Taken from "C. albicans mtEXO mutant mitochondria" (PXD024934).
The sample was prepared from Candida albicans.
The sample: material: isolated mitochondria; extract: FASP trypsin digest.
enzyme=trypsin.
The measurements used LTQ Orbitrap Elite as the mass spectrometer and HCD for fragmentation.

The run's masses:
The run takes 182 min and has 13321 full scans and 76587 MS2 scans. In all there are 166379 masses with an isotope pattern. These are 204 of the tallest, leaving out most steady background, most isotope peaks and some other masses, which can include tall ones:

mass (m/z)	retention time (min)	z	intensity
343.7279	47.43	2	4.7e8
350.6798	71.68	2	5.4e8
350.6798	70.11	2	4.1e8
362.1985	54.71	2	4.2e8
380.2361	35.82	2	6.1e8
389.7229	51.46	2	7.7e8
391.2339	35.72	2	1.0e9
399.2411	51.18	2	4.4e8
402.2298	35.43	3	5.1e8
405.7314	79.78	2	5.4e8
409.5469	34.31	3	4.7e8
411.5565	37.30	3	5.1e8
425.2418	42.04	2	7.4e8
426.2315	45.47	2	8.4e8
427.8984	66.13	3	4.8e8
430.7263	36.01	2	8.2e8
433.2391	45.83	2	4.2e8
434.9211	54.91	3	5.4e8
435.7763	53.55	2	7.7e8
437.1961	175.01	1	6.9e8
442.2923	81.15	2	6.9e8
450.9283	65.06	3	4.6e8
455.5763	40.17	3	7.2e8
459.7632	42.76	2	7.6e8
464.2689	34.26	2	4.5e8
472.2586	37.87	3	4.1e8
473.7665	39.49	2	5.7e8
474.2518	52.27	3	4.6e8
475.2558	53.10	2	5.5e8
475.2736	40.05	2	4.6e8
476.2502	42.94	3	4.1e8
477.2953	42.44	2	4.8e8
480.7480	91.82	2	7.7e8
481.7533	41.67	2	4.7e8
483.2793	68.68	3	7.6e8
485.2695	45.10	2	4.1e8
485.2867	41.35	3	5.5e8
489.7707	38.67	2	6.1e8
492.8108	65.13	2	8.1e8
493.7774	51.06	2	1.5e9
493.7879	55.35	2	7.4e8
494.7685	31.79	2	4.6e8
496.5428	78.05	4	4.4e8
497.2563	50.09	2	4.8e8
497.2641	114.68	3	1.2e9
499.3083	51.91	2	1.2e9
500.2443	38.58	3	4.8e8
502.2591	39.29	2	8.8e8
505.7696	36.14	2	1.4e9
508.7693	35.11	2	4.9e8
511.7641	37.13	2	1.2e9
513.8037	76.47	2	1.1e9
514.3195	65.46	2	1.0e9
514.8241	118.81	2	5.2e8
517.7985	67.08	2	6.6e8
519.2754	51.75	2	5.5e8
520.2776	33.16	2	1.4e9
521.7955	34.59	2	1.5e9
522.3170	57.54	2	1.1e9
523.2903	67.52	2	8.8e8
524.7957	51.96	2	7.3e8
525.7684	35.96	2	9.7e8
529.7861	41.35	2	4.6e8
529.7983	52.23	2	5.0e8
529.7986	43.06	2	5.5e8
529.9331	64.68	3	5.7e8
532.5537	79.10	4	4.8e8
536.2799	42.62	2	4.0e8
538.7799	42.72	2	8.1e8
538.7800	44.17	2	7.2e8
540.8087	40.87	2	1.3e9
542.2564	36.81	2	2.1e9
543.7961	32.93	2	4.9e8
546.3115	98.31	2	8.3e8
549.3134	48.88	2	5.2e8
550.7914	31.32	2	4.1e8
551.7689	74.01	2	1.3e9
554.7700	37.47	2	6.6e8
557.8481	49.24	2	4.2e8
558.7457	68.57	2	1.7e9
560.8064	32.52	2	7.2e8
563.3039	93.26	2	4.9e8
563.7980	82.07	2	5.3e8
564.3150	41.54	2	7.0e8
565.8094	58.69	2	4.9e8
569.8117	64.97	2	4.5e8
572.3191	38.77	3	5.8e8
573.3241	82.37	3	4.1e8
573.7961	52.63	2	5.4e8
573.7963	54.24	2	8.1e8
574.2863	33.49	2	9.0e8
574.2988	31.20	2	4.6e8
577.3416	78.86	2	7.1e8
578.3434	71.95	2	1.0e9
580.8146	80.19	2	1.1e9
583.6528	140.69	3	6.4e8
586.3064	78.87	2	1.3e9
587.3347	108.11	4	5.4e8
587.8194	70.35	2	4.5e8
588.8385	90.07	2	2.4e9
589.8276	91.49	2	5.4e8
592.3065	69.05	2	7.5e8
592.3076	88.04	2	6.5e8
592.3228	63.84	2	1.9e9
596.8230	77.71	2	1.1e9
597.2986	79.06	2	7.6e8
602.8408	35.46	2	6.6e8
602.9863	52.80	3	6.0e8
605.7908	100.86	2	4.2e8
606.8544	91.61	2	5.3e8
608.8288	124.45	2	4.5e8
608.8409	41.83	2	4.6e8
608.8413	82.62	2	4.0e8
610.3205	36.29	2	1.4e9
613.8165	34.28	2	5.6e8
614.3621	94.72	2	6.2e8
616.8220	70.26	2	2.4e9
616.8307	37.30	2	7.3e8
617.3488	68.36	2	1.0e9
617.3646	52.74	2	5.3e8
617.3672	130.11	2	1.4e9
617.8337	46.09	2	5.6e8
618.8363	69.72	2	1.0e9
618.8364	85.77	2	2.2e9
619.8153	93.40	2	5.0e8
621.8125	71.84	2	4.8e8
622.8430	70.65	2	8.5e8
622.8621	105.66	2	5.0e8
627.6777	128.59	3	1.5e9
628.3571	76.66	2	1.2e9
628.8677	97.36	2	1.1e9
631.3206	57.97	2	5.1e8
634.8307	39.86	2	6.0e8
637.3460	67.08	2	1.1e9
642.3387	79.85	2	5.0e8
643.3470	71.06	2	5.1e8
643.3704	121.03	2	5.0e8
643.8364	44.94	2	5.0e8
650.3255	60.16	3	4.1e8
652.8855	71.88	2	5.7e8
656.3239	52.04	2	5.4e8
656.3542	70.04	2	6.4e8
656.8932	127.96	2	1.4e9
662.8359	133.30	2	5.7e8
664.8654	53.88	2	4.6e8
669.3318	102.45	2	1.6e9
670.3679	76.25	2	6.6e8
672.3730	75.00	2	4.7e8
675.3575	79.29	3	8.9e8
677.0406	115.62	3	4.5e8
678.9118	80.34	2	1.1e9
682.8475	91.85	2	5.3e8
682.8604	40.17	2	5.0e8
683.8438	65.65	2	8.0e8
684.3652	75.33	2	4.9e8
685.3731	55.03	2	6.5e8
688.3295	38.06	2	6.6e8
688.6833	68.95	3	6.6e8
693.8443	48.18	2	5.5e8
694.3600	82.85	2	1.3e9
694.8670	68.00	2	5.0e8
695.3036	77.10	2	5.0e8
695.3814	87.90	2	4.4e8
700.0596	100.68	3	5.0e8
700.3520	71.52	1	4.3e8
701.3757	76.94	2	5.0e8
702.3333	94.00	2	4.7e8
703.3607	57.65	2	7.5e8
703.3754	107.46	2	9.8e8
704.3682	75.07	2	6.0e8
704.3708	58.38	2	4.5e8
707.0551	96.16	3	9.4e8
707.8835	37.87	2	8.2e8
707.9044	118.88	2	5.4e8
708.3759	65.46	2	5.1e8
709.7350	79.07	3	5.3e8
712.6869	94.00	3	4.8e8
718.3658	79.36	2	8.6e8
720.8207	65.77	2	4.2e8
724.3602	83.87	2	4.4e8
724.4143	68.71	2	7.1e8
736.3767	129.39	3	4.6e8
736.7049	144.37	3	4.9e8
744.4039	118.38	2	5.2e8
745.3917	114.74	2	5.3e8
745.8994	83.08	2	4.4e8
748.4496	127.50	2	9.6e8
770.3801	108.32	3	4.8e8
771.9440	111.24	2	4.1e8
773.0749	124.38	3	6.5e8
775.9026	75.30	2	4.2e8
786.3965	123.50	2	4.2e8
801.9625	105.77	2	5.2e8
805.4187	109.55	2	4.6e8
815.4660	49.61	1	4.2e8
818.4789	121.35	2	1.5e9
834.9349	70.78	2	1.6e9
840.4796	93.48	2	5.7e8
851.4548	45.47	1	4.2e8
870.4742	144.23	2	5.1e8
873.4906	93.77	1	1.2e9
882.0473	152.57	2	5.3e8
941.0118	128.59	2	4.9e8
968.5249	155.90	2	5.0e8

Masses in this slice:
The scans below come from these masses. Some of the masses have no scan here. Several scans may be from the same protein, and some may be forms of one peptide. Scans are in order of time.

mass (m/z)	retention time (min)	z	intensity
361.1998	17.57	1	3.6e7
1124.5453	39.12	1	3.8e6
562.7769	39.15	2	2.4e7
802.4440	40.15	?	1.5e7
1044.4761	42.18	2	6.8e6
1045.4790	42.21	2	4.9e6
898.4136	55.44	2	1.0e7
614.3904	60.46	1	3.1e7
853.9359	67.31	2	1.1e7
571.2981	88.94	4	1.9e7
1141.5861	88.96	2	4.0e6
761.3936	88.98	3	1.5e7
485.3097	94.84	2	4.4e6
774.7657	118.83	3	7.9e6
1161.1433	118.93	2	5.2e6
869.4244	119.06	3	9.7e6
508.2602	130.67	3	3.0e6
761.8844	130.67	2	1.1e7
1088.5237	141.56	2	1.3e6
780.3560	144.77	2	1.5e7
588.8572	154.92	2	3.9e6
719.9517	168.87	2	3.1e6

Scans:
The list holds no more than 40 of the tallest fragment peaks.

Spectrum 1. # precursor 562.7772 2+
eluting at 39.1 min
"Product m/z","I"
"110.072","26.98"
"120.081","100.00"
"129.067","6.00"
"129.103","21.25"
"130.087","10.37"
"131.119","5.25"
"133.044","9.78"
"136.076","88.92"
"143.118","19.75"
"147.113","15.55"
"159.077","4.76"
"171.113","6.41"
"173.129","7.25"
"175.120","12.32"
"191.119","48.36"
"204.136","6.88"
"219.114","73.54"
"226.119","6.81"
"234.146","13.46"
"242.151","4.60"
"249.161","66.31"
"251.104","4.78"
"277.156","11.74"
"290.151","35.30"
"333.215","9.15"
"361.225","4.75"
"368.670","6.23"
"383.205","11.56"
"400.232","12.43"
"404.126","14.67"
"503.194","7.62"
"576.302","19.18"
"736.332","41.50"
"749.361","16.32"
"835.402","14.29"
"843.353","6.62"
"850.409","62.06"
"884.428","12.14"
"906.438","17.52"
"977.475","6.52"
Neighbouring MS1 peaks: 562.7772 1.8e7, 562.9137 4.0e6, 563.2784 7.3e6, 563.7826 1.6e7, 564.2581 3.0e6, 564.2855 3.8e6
Interpreted peaks: y1 (147.113) | y2 (234.146) | y3 (333.215) | y6 (576.302) | y7 (736.332) | y7++ (368.670) | y8 (835.402) | y9 (906.438) | y10 (977.475) | b2 (219.114) | b3 (290.151) | y1-H2O (129.103) | y1-NH3 (130.087) | a2 (191.119) | AV-CO internal (143.118) | AV internal (171.113) | AAV internal (242.151) | C[Carbamidomethyl]GGE internal (404.126) | F immonium (120.081) | C(cam) immonium (133.044)
Peptide: FAAVC[Carbamidomethyl]GGEVSK, 0.99

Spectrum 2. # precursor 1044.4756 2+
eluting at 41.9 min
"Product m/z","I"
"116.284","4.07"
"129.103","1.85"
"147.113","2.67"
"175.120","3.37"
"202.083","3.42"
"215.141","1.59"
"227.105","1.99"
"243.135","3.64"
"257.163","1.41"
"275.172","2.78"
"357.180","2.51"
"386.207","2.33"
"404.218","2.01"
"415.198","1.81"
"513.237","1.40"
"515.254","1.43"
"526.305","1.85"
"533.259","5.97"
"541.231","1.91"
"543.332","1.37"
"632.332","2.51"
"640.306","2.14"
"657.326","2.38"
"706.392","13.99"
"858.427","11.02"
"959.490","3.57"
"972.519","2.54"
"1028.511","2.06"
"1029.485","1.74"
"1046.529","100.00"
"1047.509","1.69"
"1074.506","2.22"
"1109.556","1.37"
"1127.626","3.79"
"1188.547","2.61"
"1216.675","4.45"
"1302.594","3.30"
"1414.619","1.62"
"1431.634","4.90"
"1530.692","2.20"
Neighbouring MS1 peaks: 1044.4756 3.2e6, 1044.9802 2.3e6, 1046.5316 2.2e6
Interpreted peaks: y1 (147.113) | y2 (275.172) | y3 (404.218) | y4 (533.259) | y5 (632.332) | y7 (858.427) | y8 (959.490) | y9 (1074.506) | y10 (1188.547) | y11 (1302.594) | y12 (1431.634) | y13 (1530.692) | b2 (243.135) | b3 (357.180) | b6 (657.326) | y1-H2O (129.103) | y2-H2O (257.163) | y3-H2O (386.207) | y4-H2O (515.254) | y12-NH3 (1414.619) | b5-NH3 (541.231) | b6-NH3 (640.306) | a2 (215.141) | NSNV internal (415.198)
Peptide: LENSNVENNDTPEVEEQK, 0.99

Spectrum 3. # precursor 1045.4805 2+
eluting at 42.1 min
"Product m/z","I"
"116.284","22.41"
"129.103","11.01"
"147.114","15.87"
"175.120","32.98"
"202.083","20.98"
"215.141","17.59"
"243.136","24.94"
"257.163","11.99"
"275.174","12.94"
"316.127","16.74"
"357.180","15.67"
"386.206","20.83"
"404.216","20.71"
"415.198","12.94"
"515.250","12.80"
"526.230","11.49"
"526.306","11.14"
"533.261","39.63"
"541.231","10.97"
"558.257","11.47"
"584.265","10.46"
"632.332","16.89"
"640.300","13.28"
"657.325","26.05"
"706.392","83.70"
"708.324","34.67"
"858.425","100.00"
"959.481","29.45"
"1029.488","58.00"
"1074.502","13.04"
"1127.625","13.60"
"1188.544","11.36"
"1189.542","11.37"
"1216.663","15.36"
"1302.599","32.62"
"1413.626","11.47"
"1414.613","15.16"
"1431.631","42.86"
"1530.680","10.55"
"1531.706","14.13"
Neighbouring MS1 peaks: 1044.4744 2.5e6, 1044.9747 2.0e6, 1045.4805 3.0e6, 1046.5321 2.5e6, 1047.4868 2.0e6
Interpreted peaks: y1 (147.114) | y2 (275.174) | y3 (404.216) | y4 (533.261) | y5 (632.332) | y7 (858.425) | y8 (959.481) | y9 (1074.502) | y10 (1188.544) | y11 (1302.599) | y12 (1431.631) | b2 (243.136) | b3 (357.180) | b5 (558.257) | b6 (657.325) | y1-H2O (129.103) | y2-H2O (257.163) | y3-H2O (386.206) | y4-H2O (515.250) | y12-H2O (1413.626) | y12-NH3 (1414.613) | b5-NH3 (541.231) | b6-NH3 (640.300) | a2 (215.141) | NS internal (202.083) | NSN internal (316.127) | NSNV internal (415.198) | PEVEE internal (584.265) | y10 iso1 (1189.542)
Peptide: LENSNVENNDTPEVEEQK via the M+2 peak, 0.99

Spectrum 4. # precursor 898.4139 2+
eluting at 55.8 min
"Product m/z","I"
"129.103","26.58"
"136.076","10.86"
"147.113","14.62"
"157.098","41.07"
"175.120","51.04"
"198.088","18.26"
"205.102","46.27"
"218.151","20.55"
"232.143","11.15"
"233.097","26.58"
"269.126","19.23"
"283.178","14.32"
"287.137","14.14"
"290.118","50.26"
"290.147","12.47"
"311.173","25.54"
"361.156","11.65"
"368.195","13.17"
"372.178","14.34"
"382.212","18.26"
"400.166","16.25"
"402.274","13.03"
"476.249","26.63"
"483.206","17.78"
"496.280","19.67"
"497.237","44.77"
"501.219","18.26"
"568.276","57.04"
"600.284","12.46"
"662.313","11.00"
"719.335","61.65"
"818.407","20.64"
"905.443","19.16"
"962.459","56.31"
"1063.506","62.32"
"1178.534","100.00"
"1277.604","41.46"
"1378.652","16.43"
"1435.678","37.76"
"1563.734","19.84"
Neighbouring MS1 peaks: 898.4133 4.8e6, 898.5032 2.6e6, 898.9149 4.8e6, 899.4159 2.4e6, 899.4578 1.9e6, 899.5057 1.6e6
Interpreted peaks: y1 (175.120) | y2 (290.147) | y4 (476.249) | y6 (662.313) | y7 (719.335) | y8 (818.407) | y9 (905.443) | y10 (962.459) | y11 (1063.506) | y12 (1178.534) | y13 (1277.604) | y14 (1378.652) | y15 (1435.678) | y17 (1563.734) | b2 (233.097) | b3 (290.118) | b4 (361.156) | b5-H2O (400.166) | b6-H2O (501.219) | b7-H2O (600.284) | a2 (205.102) | VG-CO internal (129.103) | VG internal (157.098) | GAGT internal (287.137)
Peptide: TMGAGTVDTGSVGGESVDR, 0.99

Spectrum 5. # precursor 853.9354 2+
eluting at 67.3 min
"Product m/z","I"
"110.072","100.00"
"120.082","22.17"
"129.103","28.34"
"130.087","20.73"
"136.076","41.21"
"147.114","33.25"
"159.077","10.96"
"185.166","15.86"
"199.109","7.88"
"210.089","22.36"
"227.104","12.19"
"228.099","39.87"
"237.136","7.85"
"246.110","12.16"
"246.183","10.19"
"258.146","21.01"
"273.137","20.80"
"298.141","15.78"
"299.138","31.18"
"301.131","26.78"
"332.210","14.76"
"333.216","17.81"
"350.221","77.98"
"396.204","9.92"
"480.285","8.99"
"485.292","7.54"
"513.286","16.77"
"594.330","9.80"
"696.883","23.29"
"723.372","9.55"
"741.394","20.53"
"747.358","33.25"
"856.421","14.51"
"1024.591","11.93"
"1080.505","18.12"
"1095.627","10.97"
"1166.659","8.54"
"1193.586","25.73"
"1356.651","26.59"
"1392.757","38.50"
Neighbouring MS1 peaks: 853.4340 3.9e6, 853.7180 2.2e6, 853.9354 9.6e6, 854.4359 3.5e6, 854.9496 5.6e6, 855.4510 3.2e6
Interpreted peaks: y1 (147.114) | y2 (246.183) | y3 (333.216) | y4 (480.285) | y5 (594.330) | y6 (723.372) | y9 (1080.505) | y10 (1193.586) | y11 (1356.651) | y12++ (747.358) | b3 (350.221) | b4 (513.286) | y1-H2O (129.103) | y1-NH3 (130.087) | b3-H2O (332.210) | a2 (185.166) | a4 (485.292) | VH internal (237.136) | HY-CO internal (273.137) | HY internal (301.131) | H immonium (110.072) | F immonium (120.082) | Y immonium (136.076)
Peptide: LVHYLNNEENFSVK via the M+1 peak, 0.99

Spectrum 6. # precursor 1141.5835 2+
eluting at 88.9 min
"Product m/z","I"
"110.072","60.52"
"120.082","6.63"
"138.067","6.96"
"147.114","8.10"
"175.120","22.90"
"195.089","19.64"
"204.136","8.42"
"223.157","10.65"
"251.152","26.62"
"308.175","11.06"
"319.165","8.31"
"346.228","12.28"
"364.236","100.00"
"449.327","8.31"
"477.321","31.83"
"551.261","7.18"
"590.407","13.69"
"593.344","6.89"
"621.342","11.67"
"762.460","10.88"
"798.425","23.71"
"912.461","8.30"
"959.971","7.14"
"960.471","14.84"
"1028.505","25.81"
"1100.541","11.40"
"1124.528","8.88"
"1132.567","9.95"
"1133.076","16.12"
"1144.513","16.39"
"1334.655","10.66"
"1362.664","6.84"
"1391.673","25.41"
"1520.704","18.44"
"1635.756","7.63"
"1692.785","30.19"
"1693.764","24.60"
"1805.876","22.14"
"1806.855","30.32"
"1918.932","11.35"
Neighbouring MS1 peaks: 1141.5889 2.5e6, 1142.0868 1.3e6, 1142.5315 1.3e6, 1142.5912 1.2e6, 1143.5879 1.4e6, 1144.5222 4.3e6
Interpreted peaks: y1 (175.120) | y6 (798.425) | y7 (912.461) | y9 (1100.541) | y11 (1334.655) | y12 (1391.673) | y13 (1520.704) | y14 (1635.756) | y15 (1692.785) | y16 (1805.876) | y17 (1918.932) | y17++ (959.971) | y18++ (1028.505) | b3 (364.236) | b4 (477.321) | b5 (590.407) | b7 (762.460) | b3-H2O (346.228) | a4 (449.327) | prec-H2O++ (1132.567) | prec-NH3++ (1133.076) | LH-CO internal (223.157) | LH internal (251.152) | H immonium (110.072) | y17++ iso1 (960.471)
Peptide: ILHLLGDEGPHTSNPSYYIR, 0.99

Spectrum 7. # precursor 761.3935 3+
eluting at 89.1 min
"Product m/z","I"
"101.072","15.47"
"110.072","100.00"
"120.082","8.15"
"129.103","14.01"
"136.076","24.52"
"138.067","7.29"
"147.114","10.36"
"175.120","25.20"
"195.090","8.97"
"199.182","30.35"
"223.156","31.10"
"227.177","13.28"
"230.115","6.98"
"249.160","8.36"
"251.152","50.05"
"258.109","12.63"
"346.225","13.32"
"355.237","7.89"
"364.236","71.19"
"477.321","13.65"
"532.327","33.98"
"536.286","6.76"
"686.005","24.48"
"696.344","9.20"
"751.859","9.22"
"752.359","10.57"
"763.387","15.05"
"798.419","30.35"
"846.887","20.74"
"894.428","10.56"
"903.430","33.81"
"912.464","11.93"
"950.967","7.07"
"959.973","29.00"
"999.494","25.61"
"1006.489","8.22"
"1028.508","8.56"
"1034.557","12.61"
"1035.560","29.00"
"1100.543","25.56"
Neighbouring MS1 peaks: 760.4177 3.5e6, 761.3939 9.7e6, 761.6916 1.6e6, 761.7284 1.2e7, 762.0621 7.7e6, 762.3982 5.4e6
The same neutral mass as scan 6, in a different charge state and at about the same time. Recurring here: scan 6's b3, b4, y1, y6, y7, y9, y17++ and y18++.
Interpreted peaks: y1 (175.120) | y6 (798.419) | y7 (912.464) | y8 (999.494) | y9 (1100.543) | y12++ (696.344) | y15++ (846.887) | y16++ (903.430) | y17++ (959.973) | y18++ (1028.508) | y18+++ (686.005) | b2 (227.177) | b3 (364.236) | b4 (477.321) | y13-H2O++ (751.859) | y16-H2O++ (894.428) | y17-H2O++ (950.967) | b3-H2O (346.225) | a2 (199.182) | LH-CO internal (223.156) | LH internal (251.152) | H immonium (110.072) | Y immonium (136.076) | y13-H2O++ iso1 (752.359)
Peptide: ILHLLGDEGPHTSNPSYYIR, 0.99

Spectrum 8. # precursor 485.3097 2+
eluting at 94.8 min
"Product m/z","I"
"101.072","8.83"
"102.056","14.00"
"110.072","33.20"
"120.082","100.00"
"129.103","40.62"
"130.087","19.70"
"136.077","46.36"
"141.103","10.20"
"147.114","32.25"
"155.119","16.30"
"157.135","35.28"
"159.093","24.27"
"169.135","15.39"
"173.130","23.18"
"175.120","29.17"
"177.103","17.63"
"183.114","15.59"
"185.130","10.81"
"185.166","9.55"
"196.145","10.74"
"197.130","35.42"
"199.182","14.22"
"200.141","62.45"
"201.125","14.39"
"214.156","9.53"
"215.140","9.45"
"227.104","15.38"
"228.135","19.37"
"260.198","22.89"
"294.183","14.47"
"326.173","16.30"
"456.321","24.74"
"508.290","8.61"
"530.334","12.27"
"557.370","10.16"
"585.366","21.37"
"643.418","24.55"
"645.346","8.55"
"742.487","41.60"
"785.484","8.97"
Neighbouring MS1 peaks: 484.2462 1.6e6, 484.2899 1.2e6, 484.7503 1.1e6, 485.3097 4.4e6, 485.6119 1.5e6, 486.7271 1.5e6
Interpreted peaks: y1 (175.120) | y4 (530.334) | y5 (643.418) | y6 (742.487) | b2 (228.135) | a2 (200.141) | E immonium (102.056)
Peptide: NIVILLER, 0.99

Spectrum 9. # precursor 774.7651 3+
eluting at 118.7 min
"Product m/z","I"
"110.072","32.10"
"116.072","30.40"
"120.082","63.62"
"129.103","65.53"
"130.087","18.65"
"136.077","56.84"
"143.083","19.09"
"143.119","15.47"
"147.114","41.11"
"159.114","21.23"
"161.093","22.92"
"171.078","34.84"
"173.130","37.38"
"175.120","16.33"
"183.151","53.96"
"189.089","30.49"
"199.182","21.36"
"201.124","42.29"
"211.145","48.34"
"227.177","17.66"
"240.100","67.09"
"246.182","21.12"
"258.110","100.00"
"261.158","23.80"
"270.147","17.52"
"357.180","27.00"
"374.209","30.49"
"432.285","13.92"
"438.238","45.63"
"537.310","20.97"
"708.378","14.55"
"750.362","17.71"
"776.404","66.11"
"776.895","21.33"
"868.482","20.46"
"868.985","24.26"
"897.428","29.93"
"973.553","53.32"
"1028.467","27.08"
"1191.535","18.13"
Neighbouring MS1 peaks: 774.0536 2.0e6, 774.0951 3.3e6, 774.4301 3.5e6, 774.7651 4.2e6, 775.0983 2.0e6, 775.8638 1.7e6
Interpreted peaks: y1 (147.114) | y2 (246.182) | y3++ (173.130) | y4 (432.285) | y15++ (868.482) | y17++ (973.553) | b2 (189.089) | y1-H2O (129.103) | y1-NH3 (130.087) | b2-H2O (171.078) | b3-H2O (258.110) | b4-H2O (357.180) | a2 (161.093) | PIY internal (374.209) | Y immonium (136.077) | y15++ iso1 (868.985)
Peptide: STSVPIYLTDKENEIVVSVVK via the M+2 peak, 0.90

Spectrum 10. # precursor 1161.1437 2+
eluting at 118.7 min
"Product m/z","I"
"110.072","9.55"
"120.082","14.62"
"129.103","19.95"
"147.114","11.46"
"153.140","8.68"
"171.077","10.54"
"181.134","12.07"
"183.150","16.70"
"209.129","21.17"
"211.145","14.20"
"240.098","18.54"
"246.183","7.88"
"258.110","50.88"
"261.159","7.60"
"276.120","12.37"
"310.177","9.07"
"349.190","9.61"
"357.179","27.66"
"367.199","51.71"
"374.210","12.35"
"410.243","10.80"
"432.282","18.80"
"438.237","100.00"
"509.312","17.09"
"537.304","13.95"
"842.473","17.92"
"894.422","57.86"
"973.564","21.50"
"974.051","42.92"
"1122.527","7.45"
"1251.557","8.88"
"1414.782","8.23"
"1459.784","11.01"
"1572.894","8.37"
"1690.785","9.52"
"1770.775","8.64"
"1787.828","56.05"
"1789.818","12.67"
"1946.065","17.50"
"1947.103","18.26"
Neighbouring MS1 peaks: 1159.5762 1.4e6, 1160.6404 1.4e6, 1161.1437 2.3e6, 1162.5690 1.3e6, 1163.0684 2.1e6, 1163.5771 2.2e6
Interpreted peaks: y1 (147.114) | y2 (246.183) | y4 (432.282) | y13 (1459.784) | y14 (1572.894) | y17 (1946.065) | y17++ (973.564) | b3 (276.120) | y1-H2O (129.103) | b2-H2O (171.077) | b3-H2O (258.110) | b4-H2O (357.179) | PIY internal (374.210)
Peptide: STSVPIYLTDKENEIVVSVVK via the M+1 peak, 0.90

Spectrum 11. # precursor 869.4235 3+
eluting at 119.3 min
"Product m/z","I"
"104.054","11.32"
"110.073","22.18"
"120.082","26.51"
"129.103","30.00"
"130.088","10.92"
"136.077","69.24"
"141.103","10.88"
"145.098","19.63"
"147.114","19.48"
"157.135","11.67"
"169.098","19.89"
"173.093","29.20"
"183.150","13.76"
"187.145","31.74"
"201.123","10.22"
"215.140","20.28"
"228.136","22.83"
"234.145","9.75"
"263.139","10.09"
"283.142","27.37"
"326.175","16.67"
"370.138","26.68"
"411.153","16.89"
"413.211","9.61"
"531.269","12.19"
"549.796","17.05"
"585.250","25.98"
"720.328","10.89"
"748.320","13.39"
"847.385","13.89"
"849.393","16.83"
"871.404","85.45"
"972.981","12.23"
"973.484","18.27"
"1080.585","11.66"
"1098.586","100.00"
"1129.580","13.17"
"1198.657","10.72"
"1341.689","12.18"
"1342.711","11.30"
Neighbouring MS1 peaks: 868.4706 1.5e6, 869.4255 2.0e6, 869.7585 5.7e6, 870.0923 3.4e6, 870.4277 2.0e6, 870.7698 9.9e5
Interpreted peaks: y1 (147.114) | y10 (1098.586) | y10++ (549.796) | y18++ (972.981) | b2 (173.093) | y1-H2O (129.103) | y1-NH3 (130.088) | y10-H2O (1080.585) | y12-H2O (1342.711) | a2 (145.098) | PLD internal (326.175) | M immonium (104.054) | H immonium (110.073) | Y immonium (136.077) | y18++ iso1 (973.484)
Peptide: TALNMMPLDGSDYVPSDITSHTLK, 0.60

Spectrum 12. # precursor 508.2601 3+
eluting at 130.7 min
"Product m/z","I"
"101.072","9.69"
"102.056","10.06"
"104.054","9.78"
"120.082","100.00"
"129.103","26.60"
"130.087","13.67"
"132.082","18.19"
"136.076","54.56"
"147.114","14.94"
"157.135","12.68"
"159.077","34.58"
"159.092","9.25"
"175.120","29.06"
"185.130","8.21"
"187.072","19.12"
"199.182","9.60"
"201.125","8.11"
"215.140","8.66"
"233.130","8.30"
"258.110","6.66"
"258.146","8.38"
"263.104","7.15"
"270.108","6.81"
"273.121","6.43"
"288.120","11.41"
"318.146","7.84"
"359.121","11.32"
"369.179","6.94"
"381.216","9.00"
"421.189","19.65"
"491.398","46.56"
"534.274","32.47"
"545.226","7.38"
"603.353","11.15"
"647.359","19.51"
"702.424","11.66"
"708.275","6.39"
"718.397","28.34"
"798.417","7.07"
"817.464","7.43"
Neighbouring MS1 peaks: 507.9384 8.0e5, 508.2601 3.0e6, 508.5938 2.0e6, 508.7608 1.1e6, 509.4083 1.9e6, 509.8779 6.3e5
Interpreted peaks: y1 (147.114) | y5 (603.353) | y6 (702.424) | b3 (359.121) | b6 (708.275) | y1-H2O (129.103) | y1-NH3 (130.087) | y2-NH3 (258.146) | Q immonium (101.072) | M immonium (104.054) | F immonium (120.082)
Peptide: DDQFMAIVNTLQK, 0.90

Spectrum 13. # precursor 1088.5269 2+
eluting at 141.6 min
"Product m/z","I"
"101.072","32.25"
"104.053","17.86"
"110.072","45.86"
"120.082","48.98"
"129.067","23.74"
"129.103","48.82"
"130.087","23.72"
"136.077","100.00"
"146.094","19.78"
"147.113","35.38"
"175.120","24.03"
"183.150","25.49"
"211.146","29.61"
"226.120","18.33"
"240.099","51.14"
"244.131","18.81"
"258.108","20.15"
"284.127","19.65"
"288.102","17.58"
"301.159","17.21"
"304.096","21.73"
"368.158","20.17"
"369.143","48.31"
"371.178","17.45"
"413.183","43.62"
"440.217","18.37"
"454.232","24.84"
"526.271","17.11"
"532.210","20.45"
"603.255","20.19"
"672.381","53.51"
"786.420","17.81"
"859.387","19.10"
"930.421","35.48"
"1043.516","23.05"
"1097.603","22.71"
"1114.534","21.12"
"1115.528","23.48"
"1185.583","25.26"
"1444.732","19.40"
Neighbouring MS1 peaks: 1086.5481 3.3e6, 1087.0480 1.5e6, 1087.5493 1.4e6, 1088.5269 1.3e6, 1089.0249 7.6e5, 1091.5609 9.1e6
Interpreted peaks: y1 (147.113) | y4 (454.232) | y7 (859.387) | y8 (930.421) | y9 (1043.516) | y11 (1185.583) | y1-H2O (129.103) | y1-NH3 (130.087) | b2-NH3 (240.099) | b3-H2O (368.158) | b3-NH3 (369.143) | b4-NH3 (532.210) | a1 (101.072) | QE internal (258.108) | F immonium (120.082) | Y immonium (136.077)
Peptide: QQEYAQELAAIAEFESYGK via the M+1 peak, 0.85

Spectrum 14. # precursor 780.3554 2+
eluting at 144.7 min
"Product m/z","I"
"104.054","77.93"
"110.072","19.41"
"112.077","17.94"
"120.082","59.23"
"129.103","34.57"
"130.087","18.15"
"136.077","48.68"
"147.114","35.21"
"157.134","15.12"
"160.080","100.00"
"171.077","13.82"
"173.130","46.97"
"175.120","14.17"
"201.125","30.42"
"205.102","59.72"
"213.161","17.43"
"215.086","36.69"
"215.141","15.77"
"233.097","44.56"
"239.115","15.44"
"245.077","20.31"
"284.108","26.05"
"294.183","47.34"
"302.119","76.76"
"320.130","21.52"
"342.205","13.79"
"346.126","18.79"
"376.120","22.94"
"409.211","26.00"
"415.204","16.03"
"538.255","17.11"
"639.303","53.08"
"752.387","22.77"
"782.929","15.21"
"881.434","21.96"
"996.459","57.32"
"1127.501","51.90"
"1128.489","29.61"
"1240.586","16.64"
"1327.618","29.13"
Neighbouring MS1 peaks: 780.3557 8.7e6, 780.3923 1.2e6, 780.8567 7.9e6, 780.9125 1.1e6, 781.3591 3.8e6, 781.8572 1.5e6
Interpreted peaks: y1 (147.114) | y2 (294.183) | y3 (409.211) | y4 (538.255) | y5 (639.303) | y6 (752.387) | y7 (881.434) | y8 (996.459) | y9 (1127.501) | y10 (1240.586) | y11 (1327.618) | b2 (233.097) | b3 (320.130) | y1-H2O (129.103) | y1-NH3 (130.087) | b2-H2O (215.086) | b3-H2O (302.119) | b4-H2O (415.204) | a2 (205.102) | SL-CO internal (173.130) | SL internal (201.125) | IT internal (215.141) | DE internal (245.077) | TED internal (346.126) | MDE internal (376.120) | M immonium (104.054) | F immonium (120.082)
Peptide: MTSLMDEITEDFK, 0.99

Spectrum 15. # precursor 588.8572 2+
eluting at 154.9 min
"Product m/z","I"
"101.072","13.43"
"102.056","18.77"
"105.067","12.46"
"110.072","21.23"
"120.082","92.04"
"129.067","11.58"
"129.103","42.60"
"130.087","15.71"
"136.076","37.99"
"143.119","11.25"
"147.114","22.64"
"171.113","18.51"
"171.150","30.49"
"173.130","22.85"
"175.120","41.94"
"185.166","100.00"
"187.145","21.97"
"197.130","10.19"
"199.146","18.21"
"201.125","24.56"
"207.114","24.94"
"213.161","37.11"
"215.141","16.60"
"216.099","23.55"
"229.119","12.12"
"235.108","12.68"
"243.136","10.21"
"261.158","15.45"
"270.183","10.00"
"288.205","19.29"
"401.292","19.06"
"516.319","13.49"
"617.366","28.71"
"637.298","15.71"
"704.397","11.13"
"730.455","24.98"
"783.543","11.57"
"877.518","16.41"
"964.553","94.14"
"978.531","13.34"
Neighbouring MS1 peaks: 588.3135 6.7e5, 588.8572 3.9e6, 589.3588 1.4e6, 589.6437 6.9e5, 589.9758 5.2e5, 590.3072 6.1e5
Interpreted peaks: y1 (175.120) | y2 (288.205) | y3 (401.292) | y4 (516.319) | y5 (617.366) | y6 (730.455) | y7 (877.518) | y8 (964.553) | b2 (213.161) | a2 (185.166) | LT-CO internal (187.145) | LT-H2O internal (197.130) | DL-CO internal (201.125) | SF-CO internal (207.114) | LT internal (215.141) | DL internal (229.119) | SF internal (235.108) | F immonium (120.082)
Peptide: LVSFLTDLLR, 0.99

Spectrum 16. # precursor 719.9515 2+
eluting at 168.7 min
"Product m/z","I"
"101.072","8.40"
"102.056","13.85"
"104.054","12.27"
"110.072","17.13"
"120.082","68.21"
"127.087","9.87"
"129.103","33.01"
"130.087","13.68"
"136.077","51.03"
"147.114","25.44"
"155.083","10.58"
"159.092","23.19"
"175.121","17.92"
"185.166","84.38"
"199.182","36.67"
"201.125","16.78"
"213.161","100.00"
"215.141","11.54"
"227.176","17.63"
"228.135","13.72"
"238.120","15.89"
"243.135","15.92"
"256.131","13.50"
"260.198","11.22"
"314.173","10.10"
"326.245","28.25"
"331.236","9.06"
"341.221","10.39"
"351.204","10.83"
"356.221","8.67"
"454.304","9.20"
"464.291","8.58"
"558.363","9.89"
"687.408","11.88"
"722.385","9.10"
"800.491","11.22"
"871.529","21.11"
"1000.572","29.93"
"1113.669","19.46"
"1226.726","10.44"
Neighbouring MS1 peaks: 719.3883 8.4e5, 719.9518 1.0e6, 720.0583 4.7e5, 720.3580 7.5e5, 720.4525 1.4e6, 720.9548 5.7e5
Interpreted peaks: y1 (147.114) | y2 (260.198) | y3 (331.236) | y5 (558.363) | y6 (687.408) | y7 (800.491) | y8 (871.529) | y9 (1000.572) | b2 (213.161) | b3 (326.245) | y1-H2O (129.103) | y1-NH3 (130.087) | a2 (185.166) | II-CO internal (199.182) | IE-CO internal (215.141) | II internal (227.176) | NL internal (228.135) | IE internal (243.135) | IEA internal (314.173) | IIE internal (356.221) | E immonium (102.056)
Peptide: IVIIEAIENLALK, 0.99

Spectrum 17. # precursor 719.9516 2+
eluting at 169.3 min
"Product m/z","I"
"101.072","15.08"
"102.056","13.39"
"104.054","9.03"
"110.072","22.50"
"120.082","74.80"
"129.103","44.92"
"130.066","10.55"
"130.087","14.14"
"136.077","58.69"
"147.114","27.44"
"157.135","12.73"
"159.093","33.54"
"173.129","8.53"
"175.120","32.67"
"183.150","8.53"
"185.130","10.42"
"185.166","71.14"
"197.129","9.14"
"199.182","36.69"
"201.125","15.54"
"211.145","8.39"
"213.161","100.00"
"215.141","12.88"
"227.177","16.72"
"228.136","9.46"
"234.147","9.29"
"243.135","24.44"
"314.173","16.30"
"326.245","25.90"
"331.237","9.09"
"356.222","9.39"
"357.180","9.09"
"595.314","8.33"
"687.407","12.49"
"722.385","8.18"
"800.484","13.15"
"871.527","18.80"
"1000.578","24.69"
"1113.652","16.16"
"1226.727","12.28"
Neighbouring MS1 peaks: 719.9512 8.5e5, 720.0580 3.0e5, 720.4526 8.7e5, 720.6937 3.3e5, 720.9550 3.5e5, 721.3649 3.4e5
Same precursor as scan 16. Recurring here: scan 16's b2, b3, y1, y3, y6, y7, y8 and y9.
Interpreted peaks: y1 (147.114) | y3 (331.237) | y6 (687.407) | y7 (800.484) | y8 (871.527) | y9 (1000.578) | y10 (1113.652) | y11 (1226.727) | b2 (213.161) | b3 (326.245) | y1-H2O (129.103) | y1-NH3 (130.087) | a2 (185.166) | IEA internal (314.173) | IIE internal (356.222) | IEN internal (357.180) | E immonium (102.056)
Peptide: IVIIEAIENLALK, 0.99

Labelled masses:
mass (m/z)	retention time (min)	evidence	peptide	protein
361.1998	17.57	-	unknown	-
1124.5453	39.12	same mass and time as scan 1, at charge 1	FAAVC[Carbamidomethyl]GGEVSK	SEC21
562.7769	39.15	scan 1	FAAVC[Carbamidomethyl]GGEVSK	SEC21
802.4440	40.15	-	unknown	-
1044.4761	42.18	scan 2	LENSNVENNDTPEVEEQK	SEC21
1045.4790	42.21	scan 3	LENSNVENNDTPEVEEQK via the M+2 peak	SEC21
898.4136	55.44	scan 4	TMGAGTVDTGSVGGESVDR	SEC21
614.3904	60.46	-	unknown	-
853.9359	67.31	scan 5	LVHYLNNEENFSVK via the M+1 peak	SEC21
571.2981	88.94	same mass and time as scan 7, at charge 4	ILHLLGDEGPHTSNPSYYIR	SEC21
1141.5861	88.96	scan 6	ILHLLGDEGPHTSNPSYYIR	SEC21
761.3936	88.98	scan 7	ILHLLGDEGPHTSNPSYYIR	SEC21
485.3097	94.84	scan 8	NIVILLER	SEC21
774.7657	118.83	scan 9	STSVPIYLTDKENEIVVSVVK via the M+2 peak	SEC21
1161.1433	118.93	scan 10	STSVPIYLTDKENEIVVSVVK via the M+1 peak	SEC21
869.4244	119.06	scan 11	TALNMMPLDGSDYVPSDITSHTLK (uncertain)	SEC21, if the peptide is right
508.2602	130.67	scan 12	DDQFMAIVNTLQK	SEC21
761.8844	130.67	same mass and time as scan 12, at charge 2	DDQFMAIVNTLQK	SEC21
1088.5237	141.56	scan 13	QQEYAQELAAIAEFESYGK via the M+1 peak	SEC21
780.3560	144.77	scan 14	MTSLMDEITEDFK	SEC21
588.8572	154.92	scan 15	LVSFLTDLLR	SEC21
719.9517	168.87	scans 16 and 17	IVIIEAIENLALK	SEC21

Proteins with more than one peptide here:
- Scans 1, 2, 3, 4, 5, 6, 7, 8, 9, 10, 12, 13, 14, 15, 16 and 17: 12 peptides of Coatomer subunit gamma (SEC21, A0A1D8PDE3). These scans cover residues 305-317, 374-392, 397-422, 430-439, 490-509, 533-551, 594-607, 633-650, 669-687 and 691-711 of its 936 residues. Scan 11 may belong here too.